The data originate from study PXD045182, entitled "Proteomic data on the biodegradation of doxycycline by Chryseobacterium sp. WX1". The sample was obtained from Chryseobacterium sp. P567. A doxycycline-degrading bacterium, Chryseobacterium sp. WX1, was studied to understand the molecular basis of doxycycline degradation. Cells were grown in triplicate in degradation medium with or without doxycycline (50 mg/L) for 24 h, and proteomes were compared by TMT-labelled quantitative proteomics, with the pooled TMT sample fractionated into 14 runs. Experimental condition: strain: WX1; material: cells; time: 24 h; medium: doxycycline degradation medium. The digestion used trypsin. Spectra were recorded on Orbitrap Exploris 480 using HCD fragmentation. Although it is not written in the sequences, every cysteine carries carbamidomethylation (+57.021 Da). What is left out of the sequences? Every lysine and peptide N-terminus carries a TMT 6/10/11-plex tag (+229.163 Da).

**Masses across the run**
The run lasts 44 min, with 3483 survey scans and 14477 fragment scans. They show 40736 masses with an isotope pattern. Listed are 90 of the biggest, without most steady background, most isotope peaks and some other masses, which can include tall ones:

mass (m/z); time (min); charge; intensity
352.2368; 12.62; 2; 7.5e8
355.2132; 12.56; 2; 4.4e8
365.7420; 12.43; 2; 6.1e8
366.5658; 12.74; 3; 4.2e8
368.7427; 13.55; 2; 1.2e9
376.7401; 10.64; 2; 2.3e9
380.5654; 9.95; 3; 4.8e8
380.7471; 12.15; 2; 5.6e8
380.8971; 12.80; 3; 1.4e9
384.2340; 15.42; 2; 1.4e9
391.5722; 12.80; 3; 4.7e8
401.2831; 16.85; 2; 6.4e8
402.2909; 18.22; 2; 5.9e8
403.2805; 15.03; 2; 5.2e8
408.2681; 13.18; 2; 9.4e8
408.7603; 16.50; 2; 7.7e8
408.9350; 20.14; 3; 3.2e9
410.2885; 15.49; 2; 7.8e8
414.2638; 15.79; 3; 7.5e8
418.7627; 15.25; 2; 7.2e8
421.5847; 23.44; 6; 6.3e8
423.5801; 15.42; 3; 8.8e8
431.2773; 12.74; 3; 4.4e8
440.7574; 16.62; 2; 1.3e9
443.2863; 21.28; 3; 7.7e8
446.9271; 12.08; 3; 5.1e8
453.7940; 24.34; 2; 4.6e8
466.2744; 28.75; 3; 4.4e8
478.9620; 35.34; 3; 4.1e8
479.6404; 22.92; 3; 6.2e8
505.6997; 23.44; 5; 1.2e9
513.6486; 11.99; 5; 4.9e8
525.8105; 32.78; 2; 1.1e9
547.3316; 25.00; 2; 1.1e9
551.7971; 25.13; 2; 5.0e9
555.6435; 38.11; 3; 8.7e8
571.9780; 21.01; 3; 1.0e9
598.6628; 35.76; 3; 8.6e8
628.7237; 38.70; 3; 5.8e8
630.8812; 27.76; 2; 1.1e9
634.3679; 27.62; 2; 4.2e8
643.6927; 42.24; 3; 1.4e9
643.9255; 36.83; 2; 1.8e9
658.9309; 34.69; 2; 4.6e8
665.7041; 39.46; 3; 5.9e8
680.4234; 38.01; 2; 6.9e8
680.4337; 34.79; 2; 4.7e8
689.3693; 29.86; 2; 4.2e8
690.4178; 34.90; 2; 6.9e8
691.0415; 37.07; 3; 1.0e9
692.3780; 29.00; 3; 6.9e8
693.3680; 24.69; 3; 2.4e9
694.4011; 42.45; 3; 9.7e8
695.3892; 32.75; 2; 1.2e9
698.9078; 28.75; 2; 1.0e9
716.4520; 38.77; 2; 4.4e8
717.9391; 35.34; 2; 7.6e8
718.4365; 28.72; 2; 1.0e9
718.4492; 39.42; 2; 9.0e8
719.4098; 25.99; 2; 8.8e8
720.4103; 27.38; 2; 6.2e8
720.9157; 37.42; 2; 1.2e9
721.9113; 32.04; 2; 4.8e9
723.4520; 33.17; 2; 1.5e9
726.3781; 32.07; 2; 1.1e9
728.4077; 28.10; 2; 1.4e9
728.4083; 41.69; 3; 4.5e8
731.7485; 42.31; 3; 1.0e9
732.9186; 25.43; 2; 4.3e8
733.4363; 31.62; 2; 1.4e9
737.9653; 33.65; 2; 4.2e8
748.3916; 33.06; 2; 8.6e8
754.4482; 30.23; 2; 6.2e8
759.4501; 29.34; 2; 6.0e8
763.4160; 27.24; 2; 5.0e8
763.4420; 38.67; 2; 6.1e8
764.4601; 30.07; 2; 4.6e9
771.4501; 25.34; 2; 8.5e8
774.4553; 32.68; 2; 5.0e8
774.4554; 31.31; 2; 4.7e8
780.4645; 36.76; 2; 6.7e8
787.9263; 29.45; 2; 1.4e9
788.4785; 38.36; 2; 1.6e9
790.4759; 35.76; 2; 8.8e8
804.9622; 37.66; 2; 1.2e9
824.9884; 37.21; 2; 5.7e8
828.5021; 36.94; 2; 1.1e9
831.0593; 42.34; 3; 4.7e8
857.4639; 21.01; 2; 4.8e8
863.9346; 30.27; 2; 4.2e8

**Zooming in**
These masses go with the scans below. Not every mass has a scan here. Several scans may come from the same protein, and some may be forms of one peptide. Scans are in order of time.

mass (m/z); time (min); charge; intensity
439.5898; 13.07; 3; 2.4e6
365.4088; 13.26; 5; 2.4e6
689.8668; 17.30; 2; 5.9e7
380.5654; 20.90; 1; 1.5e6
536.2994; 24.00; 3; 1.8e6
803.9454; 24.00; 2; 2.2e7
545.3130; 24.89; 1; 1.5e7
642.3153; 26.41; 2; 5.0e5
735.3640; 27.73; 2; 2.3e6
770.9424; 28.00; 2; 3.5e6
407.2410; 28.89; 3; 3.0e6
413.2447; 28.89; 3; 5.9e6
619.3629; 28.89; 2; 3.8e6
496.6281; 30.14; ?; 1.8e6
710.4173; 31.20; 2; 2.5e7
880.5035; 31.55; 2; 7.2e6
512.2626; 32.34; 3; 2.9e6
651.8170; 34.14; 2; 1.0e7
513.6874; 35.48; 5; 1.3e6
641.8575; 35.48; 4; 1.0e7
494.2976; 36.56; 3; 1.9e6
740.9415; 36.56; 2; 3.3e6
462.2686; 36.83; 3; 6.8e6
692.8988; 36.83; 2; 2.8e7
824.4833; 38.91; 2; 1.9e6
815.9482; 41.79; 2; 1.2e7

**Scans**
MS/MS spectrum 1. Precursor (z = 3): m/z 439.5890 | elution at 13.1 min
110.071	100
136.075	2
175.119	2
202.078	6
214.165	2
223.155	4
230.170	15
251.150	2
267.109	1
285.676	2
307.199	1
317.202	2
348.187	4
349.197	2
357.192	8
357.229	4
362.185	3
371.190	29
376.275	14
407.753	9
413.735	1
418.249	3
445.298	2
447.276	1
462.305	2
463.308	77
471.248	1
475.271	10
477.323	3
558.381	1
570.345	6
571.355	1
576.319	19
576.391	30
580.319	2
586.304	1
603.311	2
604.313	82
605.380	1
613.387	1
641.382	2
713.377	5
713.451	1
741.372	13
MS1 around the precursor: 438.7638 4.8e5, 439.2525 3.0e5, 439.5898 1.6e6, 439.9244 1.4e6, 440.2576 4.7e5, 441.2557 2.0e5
Ion assignments:
* 376.275 = y1 +K
* 463.308 = y2 +S
* 576.391 = y3 +I
* 713.451 = y4 +H
* 357.229 = y4++
* 317.202 = b1 +S
* 418.249 = b2 +T
* 475.271 = b3 +G
* 604.313 = b4 +E
* 741.372 = b5 +H
* 371.190 = b5++
* 471.248 = b7++ +IS
* 445.298 = y2-H2O
* 223.155 = y2-H2O++
* 558.381 = y3-H2O
* 586.304 = b4-H2O
* 362.185 = b5-H2O++
* 447.276 = a3
* 576.319 = a4
* 713.377 = a5
* 251.150 = int HI
* 267.109 = int EH
* 110.071 = imm H
* 230.170 = intact tag
Match: STGEHISK
Confidence in the match: 99%
Source protein: T9SS type A sorting domain-containing protein (EU348_02120, A0A411DI76, Chryseobacterium indologenes)

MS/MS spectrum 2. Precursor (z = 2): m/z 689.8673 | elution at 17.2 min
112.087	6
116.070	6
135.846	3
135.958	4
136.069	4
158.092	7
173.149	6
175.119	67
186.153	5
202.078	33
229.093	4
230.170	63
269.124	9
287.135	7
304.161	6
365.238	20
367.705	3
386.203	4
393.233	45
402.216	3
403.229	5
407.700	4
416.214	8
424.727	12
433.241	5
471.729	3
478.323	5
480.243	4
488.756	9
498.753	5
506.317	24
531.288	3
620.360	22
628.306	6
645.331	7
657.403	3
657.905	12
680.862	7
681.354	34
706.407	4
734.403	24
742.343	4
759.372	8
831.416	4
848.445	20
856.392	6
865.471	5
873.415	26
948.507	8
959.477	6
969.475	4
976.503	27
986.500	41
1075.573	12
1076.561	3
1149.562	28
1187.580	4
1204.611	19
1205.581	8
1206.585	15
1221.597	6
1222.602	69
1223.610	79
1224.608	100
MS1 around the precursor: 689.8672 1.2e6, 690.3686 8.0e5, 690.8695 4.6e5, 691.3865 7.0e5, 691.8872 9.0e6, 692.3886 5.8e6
Ion assignments:
* 175.119 = y1 +R
* 304.161 = y2 +E
* 403.229 = y3 +V
* 531.288 = y4 +Q
* 645.331 = y5 +N
* 759.372 = y6 +N
* 873.415 = y7 +N
* 986.500 = y8 +L
* 393.233 = b1 +Y
* 506.317 = b2 +L
* 620.360 = b3 +N
* 734.403 = b4 +N
* 848.445 = b5 +N
* 976.503 = b6 +Q
* 1075.573 = b7 +V
* 1204.611 = b8 +E
* 158.092 = y1-NH3
* 287.135 = y2-NH3
* 386.203 = y3-NH3
* 628.306 = y5-NH3
* 742.343 = y6-NH3
* 856.392 = y7-NH3
* 969.475 = y8-NH3
* 831.416 = b5-NH3
* 959.477 = b6-NH3
* 1187.580 = b8-NH3
* 365.238 = a1
* 478.323 = a2
* 706.407 = a4
* 948.507 = a6
* 680.862 = precursor-H2O++
* 681.354 = precursor-NH3++
* 229.093 = int NN
* 112.087 = imm R-NH3
* 230.170 = intact tag
Match: YLNNNQVER
Confidence in the match: 99%
Source protein: TonB-dependent receptor (EU348_07110, A0A411DKR3, Chryseobacterium indologenes)

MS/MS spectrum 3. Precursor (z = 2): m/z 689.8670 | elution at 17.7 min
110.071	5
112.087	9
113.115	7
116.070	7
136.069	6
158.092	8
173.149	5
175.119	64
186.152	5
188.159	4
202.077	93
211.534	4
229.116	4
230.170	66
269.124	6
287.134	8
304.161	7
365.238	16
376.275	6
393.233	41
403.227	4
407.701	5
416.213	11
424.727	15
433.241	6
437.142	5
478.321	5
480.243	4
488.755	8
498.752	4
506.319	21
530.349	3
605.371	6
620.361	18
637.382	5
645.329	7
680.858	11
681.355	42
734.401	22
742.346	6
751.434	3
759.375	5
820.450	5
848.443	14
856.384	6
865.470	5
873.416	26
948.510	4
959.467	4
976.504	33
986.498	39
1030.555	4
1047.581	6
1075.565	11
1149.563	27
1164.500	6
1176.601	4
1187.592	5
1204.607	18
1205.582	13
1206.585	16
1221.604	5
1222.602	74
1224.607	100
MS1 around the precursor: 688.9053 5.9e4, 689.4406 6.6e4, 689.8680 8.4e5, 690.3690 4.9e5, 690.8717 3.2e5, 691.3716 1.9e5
The same precursor as scan 2. The peaks in common include scan 2's b8, y1, y2, y3, y5, y6, y7 and y8.
Ion assignments:
* 175.119 = y1 +R
* 304.161 = y2 +E
* 403.227 = y3 +V
* 645.329 = y5 +NQ
* 759.375 = y6 +N
* 873.416 = y7 +N
* 986.498 = y8 +L
* 393.233 = b1 +Y
* 506.319 = b2 +L
* 620.361 = b3 +N
* 734.401 = b4 +N
* 848.443 = b5 +N
* 976.504 = b6 +Q
* 1075.565 = b7 +V
* 1204.607 = b8 +E
* 158.092 = y1-NH3
* 287.134 = y2-NH3
* 742.346 = y6-NH3
* 856.384 = y7-NH3
* 959.467 = b6-NH3
* 1187.592 = b8-NH3
* 365.238 = a1
* 478.321 = a2
* 820.450 = a5
* 948.510 = a6
* 1047.581 = a7
* 680.858 = precursor-H2O++
* 681.355 = precursor-NH3++
* 229.116 = int VE
* 112.087 = imm R-NH3
* 230.170 = intact tag
Match: YLNNNQVER
Confidence in the match: 99%
Source protein: TonB-dependent receptor (EU348_07110, A0A411DKR3, Chryseobacterium indologenes)

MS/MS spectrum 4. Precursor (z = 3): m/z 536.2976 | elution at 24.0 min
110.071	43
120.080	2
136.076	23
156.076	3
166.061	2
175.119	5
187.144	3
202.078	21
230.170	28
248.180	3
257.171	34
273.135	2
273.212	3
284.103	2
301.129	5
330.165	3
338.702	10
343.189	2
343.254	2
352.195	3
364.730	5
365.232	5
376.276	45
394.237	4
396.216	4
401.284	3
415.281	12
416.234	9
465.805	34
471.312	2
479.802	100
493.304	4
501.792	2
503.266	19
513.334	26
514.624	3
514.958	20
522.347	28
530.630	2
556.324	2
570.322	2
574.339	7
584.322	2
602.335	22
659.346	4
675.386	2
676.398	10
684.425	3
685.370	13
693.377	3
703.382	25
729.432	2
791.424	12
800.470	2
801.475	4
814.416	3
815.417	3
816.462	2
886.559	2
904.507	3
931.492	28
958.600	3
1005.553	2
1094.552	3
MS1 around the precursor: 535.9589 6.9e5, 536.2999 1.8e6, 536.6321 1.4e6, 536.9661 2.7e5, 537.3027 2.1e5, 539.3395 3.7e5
Ion assignments:
* 376.276 = y1 +K
* 513.334 = y2 +H
* 257.171 = y2++
* 676.398 = y3 +Y
* 338.702 = y3++
* 791.424 = y4 +D
* 396.216 = y4++
* 904.507 = y5 +I
* 1005.553 = y6 +T
* 416.234 = b2 +AD
* 503.266 = b3 +S
* 602.335 = b4 +V
* 703.382 = b5 +T
* 816.462 = b6 +I
* 931.492 = b7 +D
* 1094.552 = b8 +Y
* 584.322 = b4-H2O
* 685.370 = b5-H2O
* 273.212 = a1
* 574.339 = a4
* 675.386 = a5
* 273.135 = int YH-CO
* 301.129 = int YH
* 330.165 = int TID
* 110.071 = imm H
* 136.076 = imm Y
* 230.170 = intact tag
Match: ADSVTIDYHK
Confidence in the match: 99%
Source protein: Decarboxylase (EU348_10550, A0A411DMT8, Chryseobacterium indologenes)

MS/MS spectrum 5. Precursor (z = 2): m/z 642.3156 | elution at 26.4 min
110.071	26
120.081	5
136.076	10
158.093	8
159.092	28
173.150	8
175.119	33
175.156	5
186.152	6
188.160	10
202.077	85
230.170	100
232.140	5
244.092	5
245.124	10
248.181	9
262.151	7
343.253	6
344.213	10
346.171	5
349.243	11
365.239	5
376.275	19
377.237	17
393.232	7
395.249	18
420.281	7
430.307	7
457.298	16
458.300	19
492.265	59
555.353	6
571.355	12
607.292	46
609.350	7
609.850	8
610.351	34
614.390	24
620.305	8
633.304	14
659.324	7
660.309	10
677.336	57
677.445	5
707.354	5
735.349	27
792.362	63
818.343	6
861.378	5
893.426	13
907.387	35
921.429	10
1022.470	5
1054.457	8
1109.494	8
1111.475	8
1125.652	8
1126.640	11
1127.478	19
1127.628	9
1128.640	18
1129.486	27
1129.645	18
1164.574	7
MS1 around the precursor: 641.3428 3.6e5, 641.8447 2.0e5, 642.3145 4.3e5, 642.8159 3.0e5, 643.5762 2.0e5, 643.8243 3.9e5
Ion assignments:
* 175.119 = y1 +R
* 262.151 = y2 +S
* 677.336 = y5 +QWT
* 792.362 = y6 +D
* 907.387 = y7 +N[Deamidated]
* 377.237 = b1 +F
* 492.265 = b2 +N[Deamidated]
* 607.292 = b3 +D
* 735.349 = b4 +Q
* 921.429 = b5 +W
* 1022.470 = b6 +T
* 158.093 = y1-NH3
* 245.124 = y2-NH3
* 346.171 = y3-NH3
* 659.324 = y5-H2O
* 660.309 = y5-NH3
* 349.243 = a1
* 707.354 = a4
* 633.304 = precursor-H2O++
* 244.092 = int DQ
* 120.081 = imm F
* 159.092 = imm W
* 230.170 = intact tag
Match: FN[Deamidated]DQWTSR
Confidence in the match: 99%
Source protein: TonB-dependent receptor (EU348_07110, A0A411DKR3, Chryseobacterium indologenes)

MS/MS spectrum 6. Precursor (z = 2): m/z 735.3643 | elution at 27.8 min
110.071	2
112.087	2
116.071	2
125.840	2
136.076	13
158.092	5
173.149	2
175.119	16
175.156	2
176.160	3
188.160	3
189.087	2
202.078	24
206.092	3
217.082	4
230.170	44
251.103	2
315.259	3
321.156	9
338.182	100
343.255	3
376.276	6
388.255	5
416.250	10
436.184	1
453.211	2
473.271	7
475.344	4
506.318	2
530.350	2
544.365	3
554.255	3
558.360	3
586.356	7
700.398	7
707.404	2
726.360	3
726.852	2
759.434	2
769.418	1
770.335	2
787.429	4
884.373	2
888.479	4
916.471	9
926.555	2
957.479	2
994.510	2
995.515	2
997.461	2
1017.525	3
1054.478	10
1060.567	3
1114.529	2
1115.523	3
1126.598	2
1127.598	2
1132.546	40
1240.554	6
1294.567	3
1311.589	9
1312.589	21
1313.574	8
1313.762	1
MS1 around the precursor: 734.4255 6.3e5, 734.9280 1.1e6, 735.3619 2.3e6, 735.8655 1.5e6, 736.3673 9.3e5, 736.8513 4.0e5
Ion assignments:
* 175.119 = y1 +R
* 338.182 = y2 +Y
* 453.211 = y3 +D
* 554.255 = y4 +T
* 770.335 = y6 +SE
* 884.373 = y7 +N
* 997.461 = y8 +L
* 1054.478 = y9 +G
* 416.250 = b1 +W
* 473.271 = b2 +G
* 586.356 = b3 +L
* 700.398 = b4 +N
* 787.429 = b5 +S
* 916.471 = b6 +E
* 1017.525 = b7 +T
* 1132.546 = b8 +D
* 158.092 = y1-NH3
* 321.156 = y2-NH3
* 436.184 = y3-NH3
* 769.418 = b5-H2O
* 1114.529 = b8-H2O
* 1115.523 = b8-NH3
* 388.255 = a1
* 558.360 = a3
* 759.434 = a5
* 888.479 = a6
* 726.360 = precursor-H2O++
* 726.852 = precursor-NH3++
* 189.087 = int SE-CO
* 217.082 = int SE
* 112.087 = imm R-NH3
* 136.076 = imm Y
* 230.170 = intact tag
Match: WGLNSETDYR
Confidence in the match: 99%
Source protein: Phenylalanine--tRNA ligase alpha subunit (pheS, A0A411DQ78, Chryseobacterium indologenes)

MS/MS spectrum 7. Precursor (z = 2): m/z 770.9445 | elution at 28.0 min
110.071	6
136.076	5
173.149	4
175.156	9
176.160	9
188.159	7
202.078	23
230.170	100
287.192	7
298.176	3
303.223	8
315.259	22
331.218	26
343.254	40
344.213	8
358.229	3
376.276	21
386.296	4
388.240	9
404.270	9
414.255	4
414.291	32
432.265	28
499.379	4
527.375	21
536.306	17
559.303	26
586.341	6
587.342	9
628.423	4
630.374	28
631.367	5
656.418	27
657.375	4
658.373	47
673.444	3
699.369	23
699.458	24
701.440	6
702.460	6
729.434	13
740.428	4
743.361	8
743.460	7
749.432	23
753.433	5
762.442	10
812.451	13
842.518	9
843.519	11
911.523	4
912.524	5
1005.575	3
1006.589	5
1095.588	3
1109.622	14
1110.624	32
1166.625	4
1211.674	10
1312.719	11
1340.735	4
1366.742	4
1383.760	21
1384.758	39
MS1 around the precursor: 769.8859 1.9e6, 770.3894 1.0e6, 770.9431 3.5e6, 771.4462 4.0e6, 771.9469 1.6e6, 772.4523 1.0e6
Ion assignments:
* 376.276 = y1 +K
* 536.306 = y2 +C
* 699.369 = y3 +Y
* 812.451 = y4 +I
* 911.523 = y5 +V
* 1109.622 = y7 +PT
* 331.218 = b1 +T
* 432.265 = b2 +T
* 729.434 = b5 +PTV
* 842.518 = b6 +I
* 1005.575 = b7 +Y
* 414.255 = b2-H2O
* 303.223 = a1
* 404.270 = a2
* 701.440 = a5
* 298.176 = int PTV
* 136.076 = imm Y
* 230.170 = intact tag
* 912.524 = y5 isotope
Match: TTPTVIYCK
Confidence in the match: 99%
Source protein: T9SS type A sorting domain-containing protein (EU348_02120, A0A411DI76, Chryseobacterium indologenes)

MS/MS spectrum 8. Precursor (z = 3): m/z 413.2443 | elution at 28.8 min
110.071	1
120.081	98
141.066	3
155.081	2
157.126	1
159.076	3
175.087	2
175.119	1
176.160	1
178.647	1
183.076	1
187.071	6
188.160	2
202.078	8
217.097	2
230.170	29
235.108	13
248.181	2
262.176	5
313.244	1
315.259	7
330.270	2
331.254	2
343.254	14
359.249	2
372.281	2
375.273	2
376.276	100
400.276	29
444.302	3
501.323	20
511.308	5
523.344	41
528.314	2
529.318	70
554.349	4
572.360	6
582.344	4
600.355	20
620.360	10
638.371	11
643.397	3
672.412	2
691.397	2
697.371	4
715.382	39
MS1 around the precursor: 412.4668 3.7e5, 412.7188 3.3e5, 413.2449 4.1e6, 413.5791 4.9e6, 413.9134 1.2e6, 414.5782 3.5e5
Ion assignments:
* 376.276 = y1 +K
* 523.344 = y2 +F
* 262.176 = y2++
* 638.371 = y3 +D
* 343.254 = b1 +L
* 400.276 = b2 +G
* 529.318 = b3 +E
* 600.355 = b4 +A
* 715.382 = b5 +D
* 359.249 = y1-NH3
* 620.360 = y3-H2O
* 691.397 = y4-H2O
* 511.308 = b3-H2O
* 582.344 = b4-H2O
* 697.371 = b5-H2O
* 315.259 = a1
* 372.281 = a2
* 501.323 = a3
* 572.360 = a4
* 159.076 = int GE-CO
* 187.071 = int GE
* 120.081 = imm F
* 230.170 = intact tag
Match: LGEADFK
Confidence in the match: 98%
Source protein: Acyl carrier protein (EG352_13415, A0A1Z3W662, Chryseobacterium indologenes)

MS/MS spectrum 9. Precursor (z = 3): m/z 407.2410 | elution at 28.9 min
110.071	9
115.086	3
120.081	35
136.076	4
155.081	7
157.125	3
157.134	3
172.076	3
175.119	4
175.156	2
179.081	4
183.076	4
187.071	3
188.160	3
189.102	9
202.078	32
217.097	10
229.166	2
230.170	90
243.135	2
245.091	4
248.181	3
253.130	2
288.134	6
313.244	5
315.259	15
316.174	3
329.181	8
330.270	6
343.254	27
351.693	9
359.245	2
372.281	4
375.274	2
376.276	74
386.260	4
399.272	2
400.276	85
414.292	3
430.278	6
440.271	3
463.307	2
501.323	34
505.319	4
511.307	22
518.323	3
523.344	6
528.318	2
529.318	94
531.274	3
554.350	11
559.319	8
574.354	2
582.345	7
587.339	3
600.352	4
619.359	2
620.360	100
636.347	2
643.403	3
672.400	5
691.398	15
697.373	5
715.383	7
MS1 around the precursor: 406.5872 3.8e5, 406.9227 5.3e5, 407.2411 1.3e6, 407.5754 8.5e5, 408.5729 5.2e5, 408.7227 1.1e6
Against scan 8, the neutral mass is about 18.01 Da lighter. The peaks in common include scan 8's b1, b2, b3, b4, y1 and y2. Moved by the same mass: that scan's b5 to 697.373, y3 to 620.360.
Ion assignments:
* 376.276 = y1 +K
* 523.344 = y2 +F
* 620.360 = y3 +D[Dehydrated]
* 691.398 = y4 +A
* 343.254 = b1 +L
* 400.276 = b2 +G
* 529.318 = b3 +E
* 600.352 = b4 +A
* 697.373 = b5 +D[Dehydrated]
* 359.245 = y1-NH3
* 511.307 = b3-H2O
* 582.345 = b4-H2O
* 315.259 = a1
* 372.281 = a2
* 501.323 = a3
* 187.071 = int GE
* 217.097 = int D[Dehydrated]F-CO
* 245.091 = int D[Dehydrated]F
* 120.081 = imm F
* 230.170 = intact tag
Match: LGEAD[Dehydrated]FK
Confidence in the match: 90%
Source protein: Acyl carrier protein (EG352_13415, A0A1Z3W662, Chryseobacterium indologenes)

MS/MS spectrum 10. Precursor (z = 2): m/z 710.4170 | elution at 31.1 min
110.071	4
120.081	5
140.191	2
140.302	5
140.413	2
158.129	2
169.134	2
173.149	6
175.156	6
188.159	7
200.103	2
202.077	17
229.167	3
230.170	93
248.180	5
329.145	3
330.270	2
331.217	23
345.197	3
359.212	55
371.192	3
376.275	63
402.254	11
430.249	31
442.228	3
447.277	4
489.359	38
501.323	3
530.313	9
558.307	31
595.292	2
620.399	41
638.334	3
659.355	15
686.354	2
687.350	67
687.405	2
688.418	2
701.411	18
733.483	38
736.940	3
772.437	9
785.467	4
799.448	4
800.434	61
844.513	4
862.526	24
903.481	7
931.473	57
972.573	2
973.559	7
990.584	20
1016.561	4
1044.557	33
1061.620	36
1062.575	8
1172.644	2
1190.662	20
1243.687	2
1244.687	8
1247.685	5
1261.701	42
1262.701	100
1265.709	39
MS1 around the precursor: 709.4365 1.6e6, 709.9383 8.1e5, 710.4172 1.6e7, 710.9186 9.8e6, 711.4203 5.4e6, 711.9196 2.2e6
Ion assignments:
* 376.275 = y1 +K
* 489.359 = y2 +L
* 620.399 = y3 +M
* 733.483 = y4 +L
* 862.526 = y5 +E
* 990.584 = y6 +Q
* 1061.620 = y7 +A
* 359.212 = b1 +E
* 430.249 = b2 +A
* 558.307 = b3 +Q
* 687.350 = b4 +E
* 800.434 = b5 +L
* 931.473 = b6 +M
* 1044.557 = b7 +L
* 844.513 = y5-H2O
* 972.573 = y6-H2O
* 973.559 = y6-NH3
* 331.217 = a1
* 402.254 = a2
* 530.313 = a3
* 659.355 = a4
* 772.437 = a5
* 903.481 = a6
* 1016.561 = a7
* 701.411 = precursor-H2O++
* 200.103 = int AQ
* 329.145 = int AQE
* 371.192 = int QEL
* 442.228 = int AQEL
* 230.170 = intact tag
Match: EAQELMLK
Confidence in the match: 99%
Source protein: SAM-dependent methyltransferase (EG352_00020, A0AAD0YRS7, Chryseobacterium indologenes)

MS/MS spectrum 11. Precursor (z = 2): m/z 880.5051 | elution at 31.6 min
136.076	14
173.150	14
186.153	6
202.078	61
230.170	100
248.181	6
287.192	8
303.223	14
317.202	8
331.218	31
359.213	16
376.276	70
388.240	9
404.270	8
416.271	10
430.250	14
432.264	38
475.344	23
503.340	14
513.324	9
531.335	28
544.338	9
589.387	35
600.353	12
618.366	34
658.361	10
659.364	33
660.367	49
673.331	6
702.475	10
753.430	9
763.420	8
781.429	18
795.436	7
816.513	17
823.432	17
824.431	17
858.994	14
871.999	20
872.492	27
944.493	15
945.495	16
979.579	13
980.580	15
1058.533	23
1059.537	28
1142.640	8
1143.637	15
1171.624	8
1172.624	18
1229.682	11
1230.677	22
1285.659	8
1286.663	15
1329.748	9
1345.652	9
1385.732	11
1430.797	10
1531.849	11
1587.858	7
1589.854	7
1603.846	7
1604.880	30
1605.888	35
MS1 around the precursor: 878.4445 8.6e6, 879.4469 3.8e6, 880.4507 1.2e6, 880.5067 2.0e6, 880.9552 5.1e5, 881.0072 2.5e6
Ion assignments:
* 376.276 = y1 +K
* 475.344 = y2 +V
* 589.387 = y3 +N
* 702.475 = y4 +I
* 816.513 = y5 +N
* 979.579 = y6 +Y
* 1142.640 = y7 +Y
* 1229.682 = y8 +S
* 331.218 = b1 +T
* 432.264 = b2 +T
* 531.335 = b3 +V
* 618.366 = b4 +S
* 781.429 = b5 +Y
* 944.493 = b6 +Y
* 1058.533 = b7 +N
* 1171.624 = b8 +I
* 1285.659 = b9 +N
* 513.324 = b3-H2O
* 600.353 = b4-H2O
* 763.420 = b5-H2O
* 303.223 = a1
* 404.270 = a2
* 503.340 = a3
* 753.430 = a5
* 871.999 = precursor-NH3++
* 136.076 = imm Y
* 230.170 = intact tag
* 945.495 = b6 isotope
* 980.580 = y6 isotope
* 1059.537 = b7 isotope
Match: TTVSYYNINVK
Confidence in the match: 99%
Source protein: TonB-dependent receptor (EU348_07110, A0A411DKR3, Chryseobacterium indologenes)

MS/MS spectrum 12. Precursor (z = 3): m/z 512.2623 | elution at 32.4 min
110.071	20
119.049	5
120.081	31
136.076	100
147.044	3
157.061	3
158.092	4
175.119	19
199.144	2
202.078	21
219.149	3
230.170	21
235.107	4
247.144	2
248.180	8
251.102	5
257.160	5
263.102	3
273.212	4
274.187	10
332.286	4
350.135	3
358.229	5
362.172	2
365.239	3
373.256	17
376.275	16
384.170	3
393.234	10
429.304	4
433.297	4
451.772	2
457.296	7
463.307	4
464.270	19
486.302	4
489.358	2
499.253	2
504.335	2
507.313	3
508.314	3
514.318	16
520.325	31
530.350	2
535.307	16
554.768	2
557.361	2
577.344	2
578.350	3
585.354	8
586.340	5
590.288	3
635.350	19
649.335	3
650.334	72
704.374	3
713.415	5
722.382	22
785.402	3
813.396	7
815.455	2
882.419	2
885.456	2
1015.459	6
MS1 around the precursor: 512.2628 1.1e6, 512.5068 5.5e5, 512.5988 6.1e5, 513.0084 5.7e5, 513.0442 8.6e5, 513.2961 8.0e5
Ion assignments:
* 175.119 = y1 +R
* 274.187 = y2 +V
* 373.256 = y3 +V
* 520.325 = y4 +F
* 635.350 = y5 +D
* 722.382 = y6 +S
* 393.234 = b1 +Y
* 464.270 = b2 +A
* 535.307 = b3 +A
* 650.334 = b4 +D
* 813.396 = b5 +Y
* 1015.459 = b7 +SD
* 158.092 = y1-NH3
* 257.160 = y2-NH3
* 704.374 = y6-H2O
* 882.419 = b6-H2O
* 365.239 = a1
* 507.313 = a3
* 785.402 = a5
* 199.144 = int VV
* 219.149 = int FV-CO
* 235.107 = int DF-CO
* 247.144 = int FV
* 251.102 = int YS
* 263.102 = int DF
* 350.135 = int ADY
* 362.172 = int DFV
* 120.081 = imm F
* 136.076 = imm Y
* 230.170 = intact tag
Match: YAADYSDFVVR
Confidence in the match: 99%
Source protein: TonB-dependent receptor (EU348_05590, A0A411DJZ5, Chryseobacterium indologenes)

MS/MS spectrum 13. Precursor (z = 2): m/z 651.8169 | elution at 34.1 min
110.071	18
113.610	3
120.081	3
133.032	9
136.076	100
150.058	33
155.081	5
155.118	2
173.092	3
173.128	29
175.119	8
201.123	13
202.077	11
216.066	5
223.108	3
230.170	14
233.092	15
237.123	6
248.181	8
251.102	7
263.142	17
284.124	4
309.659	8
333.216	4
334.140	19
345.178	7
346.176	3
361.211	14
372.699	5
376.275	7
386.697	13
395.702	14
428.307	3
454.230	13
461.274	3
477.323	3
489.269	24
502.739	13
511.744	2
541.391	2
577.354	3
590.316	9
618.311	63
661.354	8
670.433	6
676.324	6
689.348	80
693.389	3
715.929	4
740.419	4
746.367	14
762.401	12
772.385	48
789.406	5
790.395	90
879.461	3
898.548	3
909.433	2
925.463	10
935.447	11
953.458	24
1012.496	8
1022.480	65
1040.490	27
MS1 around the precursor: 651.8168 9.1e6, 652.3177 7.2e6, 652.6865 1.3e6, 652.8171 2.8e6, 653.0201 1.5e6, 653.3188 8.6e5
Ion assignments:
* 150.058 = y1 +M
* 263.142 = y2 +L
* 361.211 = b1 +M
* 489.269 = b2 +Q
* 618.311 = b3 +E
* 689.348 = b4 +A
* 790.395 = b5 +T
* 953.458 = b6 +Y
* 1040.490 = b7 +S
* 772.385 = b5-H2O
* 935.447 = b6-H2O
* 1022.480 = b7-H2O
* 333.216 = a1
* 461.274 = a2
* 590.316 = a3
* 661.354 = a4
* 762.401 = a5
* 925.463 = a6
* 1012.496 = a7
* 155.081 = int AT-H2O
* 173.092 = int AT
* 173.128 = int SL-CO
* 201.123 = int SL
* 223.108 = int YS-CO
* 233.092 = int YS-H2O
* 251.102 = int YS
* 136.076 = imm Y
* 230.170 = intact tag
Match: MQEATYSLM
Confidence in the match: 99%
Source protein: Acetyl-coenzyme A carboxylase carboxyl transferase subunit beta (accD, A0AAD1DWL6, Chryseobacterium indologenes)

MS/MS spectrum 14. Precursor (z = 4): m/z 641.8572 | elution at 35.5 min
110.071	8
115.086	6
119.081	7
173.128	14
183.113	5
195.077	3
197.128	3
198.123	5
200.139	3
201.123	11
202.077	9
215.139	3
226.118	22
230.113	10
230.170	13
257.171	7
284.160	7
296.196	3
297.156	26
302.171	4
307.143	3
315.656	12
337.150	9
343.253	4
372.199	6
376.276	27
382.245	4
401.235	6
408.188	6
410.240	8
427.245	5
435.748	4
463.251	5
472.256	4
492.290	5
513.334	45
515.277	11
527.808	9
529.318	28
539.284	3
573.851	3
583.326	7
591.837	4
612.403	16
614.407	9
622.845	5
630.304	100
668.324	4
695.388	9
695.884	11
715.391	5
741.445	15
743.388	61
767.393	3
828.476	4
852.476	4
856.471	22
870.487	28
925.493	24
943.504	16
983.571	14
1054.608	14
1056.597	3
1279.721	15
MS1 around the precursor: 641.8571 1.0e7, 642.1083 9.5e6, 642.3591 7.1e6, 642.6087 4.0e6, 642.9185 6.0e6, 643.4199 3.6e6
Ion assignments:
* 376.276 = y1 +K
* 513.334 = y2 +H
* 257.171 = y2++
* 612.403 = y3 +V
* 741.445 = y4 +E
* 870.487 = y5 +E
* 435.748 = y5++
* 983.571 = y6 +I
* 492.290 = y6++
* 1054.608 = y7 +A
* 527.808 = y7++
* 591.837 = y8++ +Q
* 1279.721 = y9 +P
* 427.245 = y9+++
* 401.235 = b2 +GN
* 515.277 = b3 +N
* 630.304 = b4 +D
* 743.388 = b5 +L
* 856.471 = b6 +L
* 943.504 = b7 +S
* 1056.597 = b8 +L
* 852.476 = y5-H2O
* 583.326 = y8-NH3++
* 695.388 = y10-H2O++
* 695.884 = y10-NH3++
* 925.493 = b7-H2O
* 715.391 = a5
* 828.476 = a6
* 173.128 = int LS-CO
* 183.113 = int LS-H2O
* 197.128 = int LT-H2O
* 198.123 = int QP-CO
* 201.123 = int LS
* 215.139 = int LT
* 226.118 = int QP
* 230.113 = int TQ
* 284.160 = int SLT-H2O
* 297.156 = int PQA
* 302.171 = int SLT
* 410.240 = int PQAI
* 539.284 = int PQAIE
* 668.324 = int PQAIEE
* 110.071 = imm H
* 230.170 = intact tag
Match: GNNDLLSLTQPQAIEEVHK
Confidence in the match: 99%
Source protein: Methionine synthase (EG352_17565, A0A4U8VNU1, Chryseobacterium indologenes)

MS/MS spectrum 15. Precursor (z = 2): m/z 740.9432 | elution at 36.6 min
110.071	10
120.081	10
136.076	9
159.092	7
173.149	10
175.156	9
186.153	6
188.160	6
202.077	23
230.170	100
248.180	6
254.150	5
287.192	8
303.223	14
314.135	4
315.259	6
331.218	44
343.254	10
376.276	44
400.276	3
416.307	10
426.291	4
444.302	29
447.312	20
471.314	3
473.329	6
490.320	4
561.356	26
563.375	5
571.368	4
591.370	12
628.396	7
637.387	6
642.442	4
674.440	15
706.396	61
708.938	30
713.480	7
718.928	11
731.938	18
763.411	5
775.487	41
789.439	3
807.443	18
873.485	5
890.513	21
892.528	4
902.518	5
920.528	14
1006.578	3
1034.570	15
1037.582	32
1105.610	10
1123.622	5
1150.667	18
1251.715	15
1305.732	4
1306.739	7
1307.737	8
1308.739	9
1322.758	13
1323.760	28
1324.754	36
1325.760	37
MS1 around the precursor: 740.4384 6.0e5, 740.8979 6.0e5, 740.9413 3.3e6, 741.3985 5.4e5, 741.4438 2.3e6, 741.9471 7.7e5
Ion assignments:
* 376.276 = y1 +K
* 447.312 = y2 +A
* 561.356 = y3 +N
* 674.440 = y4 +L
* 775.487 = y5 +T
* 890.513 = y6 +D
* 1037.582 = y7 +F
* 1150.667 = y8 +I
* 331.218 = b1 +T
* 444.302 = b2 +I
* 591.370 = b3 +F
* 706.396 = b4 +D
* 807.443 = b5 +T
* 920.528 = b6 +L
* 1034.570 = b7 +N
* 1105.610 = b8 +A
* 873.485 = y6-NH3
* 426.291 = b2-H2O
* 789.439 = b5-H2O
* 902.518 = b6-H2O
* 303.223 = a1
* 416.307 = a2
* 563.375 = a3
* 892.528 = a6
* 1006.578 = a7
* 731.938 = precursor-H2O++
* 120.081 = imm F
* 230.170 = intact tag
Match: TIFDTLNAK
Confidence in the match: 99%
Source protein: Methionine synthase (EG352_17565, A0A4U8VNU1, Chryseobacterium indologenes)

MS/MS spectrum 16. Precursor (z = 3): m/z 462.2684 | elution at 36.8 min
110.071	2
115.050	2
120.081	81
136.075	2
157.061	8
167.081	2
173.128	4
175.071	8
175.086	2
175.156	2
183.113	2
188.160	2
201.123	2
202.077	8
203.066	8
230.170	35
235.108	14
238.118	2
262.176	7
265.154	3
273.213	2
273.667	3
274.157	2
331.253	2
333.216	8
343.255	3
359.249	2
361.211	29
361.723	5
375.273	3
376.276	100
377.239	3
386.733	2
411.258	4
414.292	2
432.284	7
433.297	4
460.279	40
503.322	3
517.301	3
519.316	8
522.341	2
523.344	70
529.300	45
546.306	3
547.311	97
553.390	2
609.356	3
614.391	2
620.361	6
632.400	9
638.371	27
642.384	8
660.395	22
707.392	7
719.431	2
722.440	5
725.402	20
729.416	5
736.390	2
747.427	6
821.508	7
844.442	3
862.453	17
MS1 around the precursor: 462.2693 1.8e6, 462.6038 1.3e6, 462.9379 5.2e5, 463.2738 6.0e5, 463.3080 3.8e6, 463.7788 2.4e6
Ion assignments:
* 376.276 = y1 +K
* 523.344 = y2 +F
* 262.176 = y2++
* 638.371 = y3 +D
* 725.402 = y4 +S
* 361.211 = b1 +M
* 460.279 = b2 +V
* 547.311 = b3 +S
* 660.395 = b4 +L
* 747.427 = b5 +S
* 862.453 = b6 +D
* 359.249 = y1-NH3
* 620.361 = y3-H2O
* 707.392 = y4-H2O
* 529.300 = b3-H2O
* 642.384 = b4-H2O
* 729.416 = b5-H2O
* 844.442 = b6-H2O
* 333.216 = a1
* 432.284 = a2
* 519.316 = a3
* 632.400 = a4
* 719.431 = a5
* 173.128 = int SL-CO
* 175.071 = int SD-CO
* 183.113 = int SL-H2O
* 201.123 = int SL
* 203.066 = int SD
* 120.081 = imm F
* 230.170 = intact tag
Match: MVSLSDFK
Confidence in the match: 99%
Source protein: Redoxin (AOB46_14665, A0A0N0IVK5, Chryseobacterium indologenes)

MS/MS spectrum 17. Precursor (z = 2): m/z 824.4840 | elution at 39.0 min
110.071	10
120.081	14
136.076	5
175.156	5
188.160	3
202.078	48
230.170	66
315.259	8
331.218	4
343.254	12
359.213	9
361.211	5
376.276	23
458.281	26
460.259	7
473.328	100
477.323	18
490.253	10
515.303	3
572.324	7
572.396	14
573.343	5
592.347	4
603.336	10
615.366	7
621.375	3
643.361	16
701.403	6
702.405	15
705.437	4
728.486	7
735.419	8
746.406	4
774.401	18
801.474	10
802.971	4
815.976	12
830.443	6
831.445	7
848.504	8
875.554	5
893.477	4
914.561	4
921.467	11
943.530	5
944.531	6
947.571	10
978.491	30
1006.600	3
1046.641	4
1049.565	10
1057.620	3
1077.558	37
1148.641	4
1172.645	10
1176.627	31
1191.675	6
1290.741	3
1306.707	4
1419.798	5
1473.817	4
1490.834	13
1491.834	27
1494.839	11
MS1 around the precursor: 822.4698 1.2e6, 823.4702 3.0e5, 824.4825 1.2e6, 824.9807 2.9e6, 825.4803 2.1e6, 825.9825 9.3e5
Ion assignments:
* 376.276 = y1 +K
* 477.323 = y2 +T
* 592.347 = y3 +D
* 705.437 = y4 +I
* 947.571 = y6 +EL
* 359.213 = b1 +E
* 460.259 = b2 +T
* 573.343 = b3 +L
* 701.403 = b4 +Q
* 830.443 = b5 +E
* 943.530 = b6 +L
* 1057.620 = y7-H2O
* 331.218 = a1
* 815.976 = precursor-NH3++
* 230.170 = intact tag
* 944.531 = b6 isotope
Match: ETLQELIDTK
Confidence in the match: 90%
Source protein: NUDIX domain-containing protein (EG352_01725, A0AAD0YSG6, Chryseobacterium indologenes)

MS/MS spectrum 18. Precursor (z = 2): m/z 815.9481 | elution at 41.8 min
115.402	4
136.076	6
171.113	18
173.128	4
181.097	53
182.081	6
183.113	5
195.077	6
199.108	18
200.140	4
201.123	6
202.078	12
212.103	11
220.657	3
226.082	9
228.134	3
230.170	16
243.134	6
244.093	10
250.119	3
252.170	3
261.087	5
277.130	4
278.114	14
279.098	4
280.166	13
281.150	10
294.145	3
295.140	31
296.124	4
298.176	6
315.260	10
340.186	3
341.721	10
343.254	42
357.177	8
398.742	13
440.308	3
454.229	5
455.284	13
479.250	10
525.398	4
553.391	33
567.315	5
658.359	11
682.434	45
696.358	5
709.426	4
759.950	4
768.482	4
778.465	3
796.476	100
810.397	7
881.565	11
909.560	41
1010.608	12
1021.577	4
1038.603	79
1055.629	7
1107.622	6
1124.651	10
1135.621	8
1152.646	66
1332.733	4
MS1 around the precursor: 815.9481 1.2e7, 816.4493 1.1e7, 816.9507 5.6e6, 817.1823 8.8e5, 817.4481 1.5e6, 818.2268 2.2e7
Ion assignments:
* 182.081 = y1 +Y
* 281.150 = y2 +V
* 479.250 = y4 +PT
* 343.254 = b1 +L
* 440.308 = b2 +P
* 553.391 = b3 +L
* 682.434 = b4 +E
* 796.476 = b5 +N
* 909.560 = b6 +L
* 1038.603 = b7 +E
* 1152.646 = b8 +N
* 778.465 = b5-H2O
* 1021.577 = b7-NH3
* 1135.621 = b8-NH3
* 1332.733 = b10-H2O
* 315.260 = a1
* 525.398 = a3
* 768.482 = a5
* 881.565 = a6
* 1010.608 = a7
* 1124.651 = a8
* 171.113 = int PT-CO
* 173.128 = int TV-CO
* 181.097 = int PT-H2O
* 183.113 = int TV-H2O
* 199.108 = int PT
* 200.140 = int NL-CO
* 201.123 = int TV
* 212.103 = int NP
* 226.082 = int EN-H2O
* 228.134 = int NL
* 243.134 = int LE
* 244.093 = int EN
* 280.166 = int PTV-H2O
* 298.176 = int PTV
* 340.186 = int PLE
* 357.177 = int LEN
* 454.229 = int PLEN
* 567.315 = int PLENL
* 696.358 = int PLENLE
* 136.076 = imm Y
* 230.170 = intact tag
Match: LPLENLENPTVY
Confidence in the match: 99%
Source protein: TonB-dependent receptor (EU348_07110, A0A411DKR3, Chryseobacterium indologenes)

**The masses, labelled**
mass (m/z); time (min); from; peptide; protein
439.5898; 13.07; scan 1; STGEHISK; T9SS type A sorting domain-containing protein (A0A411DI76)
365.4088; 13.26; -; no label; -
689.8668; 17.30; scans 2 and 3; YLNNNQVER; TonB-dependent receptor (A0A411DKR3)
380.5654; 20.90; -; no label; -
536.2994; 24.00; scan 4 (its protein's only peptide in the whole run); ADSVTIDYHK; Decarboxylase (A0A411DMT8) (rests on one peptide)
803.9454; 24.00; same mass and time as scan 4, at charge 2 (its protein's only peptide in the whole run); ADSVTIDYHK; Decarboxylase (A0A411DMT8) (rests on one peptide)
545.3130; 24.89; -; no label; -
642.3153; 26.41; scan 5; FN[Deamidated]DQWTSR; TonB-dependent receptor (A0A411DKR3)
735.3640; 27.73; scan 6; WGLNSETDYR; pheS
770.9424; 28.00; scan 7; TTPTVIYCK; T9SS type A sorting domain-containing protein (A0A411DI76)
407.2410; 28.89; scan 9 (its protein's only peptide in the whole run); LGEAD[Dehydrated]FK; Acyl carrier protein (A0A1Z3W662) (rests on one peptide)
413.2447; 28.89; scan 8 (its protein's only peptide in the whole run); LGEADFK; Acyl carrier protein (A0A1Z3W662) (rests on one peptide)
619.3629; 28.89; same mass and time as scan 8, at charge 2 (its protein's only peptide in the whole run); LGEADFK; Acyl carrier protein (A0A1Z3W662) (rests on one peptide)
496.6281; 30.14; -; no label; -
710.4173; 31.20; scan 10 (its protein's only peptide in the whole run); EAQELMLK; SAM-dependent methyltransferase (A0AAD0YRS7) (rests on one peptide)
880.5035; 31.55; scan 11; TTVSYYNINVK; TonB-dependent receptor (A0A411DKR3)
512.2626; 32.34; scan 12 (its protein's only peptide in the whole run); YAADYSDFVVR; TonB-dependent receptor (A0A411DJZ5) (rests on one peptide)
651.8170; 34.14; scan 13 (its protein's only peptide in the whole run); MQEATYSLM; accD (rests on one peptide)
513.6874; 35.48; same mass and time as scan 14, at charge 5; GNNDLLSLTQPQAIEEVHK; Methionine synthase (A0A4U8VNU1)
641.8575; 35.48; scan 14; GNNDLLSLTQPQAIEEVHK; Methionine synthase (A0A4U8VNU1)
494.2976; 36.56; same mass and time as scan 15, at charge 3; TIFDTLNAK; Methionine synthase (A0A4U8VNU1)
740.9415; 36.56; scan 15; TIFDTLNAK; Methionine synthase (A0A4U8VNU1)
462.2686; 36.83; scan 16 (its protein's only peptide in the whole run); MVSLSDFK; Redoxin (A0A0N0IVK5) (rests on one peptide)
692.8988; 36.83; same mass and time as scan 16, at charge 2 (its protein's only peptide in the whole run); MVSLSDFK; Redoxin (A0A0N0IVK5) (rests on one peptide)
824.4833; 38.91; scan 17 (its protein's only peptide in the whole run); ETLQELIDTK; NUDIX domain-containing protein (A0AAD0YSG6) (rests on one peptide)
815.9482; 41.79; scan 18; LPLENLENPTVY; TonB-dependent receptor (A0A411DKR3)

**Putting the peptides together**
- Scans 1 and 7: 2 peptides of T9SS type A sorting domain-containing protein (EU348_02120, A0A411DI76, Chryseobacterium indologenes). These scans cover residues 1235-1243 and 1249-1256 of its 1476 residues.
- Scans 2, 3, 5, 11 and 18: 4 peptides of TonB-dependent receptor (EU348_07110, A0A411DKR3, Chryseobacterium indologenes). These scans cover residues 51-62, 295-302, 322-330 and 549-559 of its 716 residues.
- Scans 14 and 15: 2 peptides of Methionine synthase (EG352_17565, A0A4U8VNU1, Chryseobacterium indologenes). These scans cover residues 50-68 and 181-189 of its 336 residues.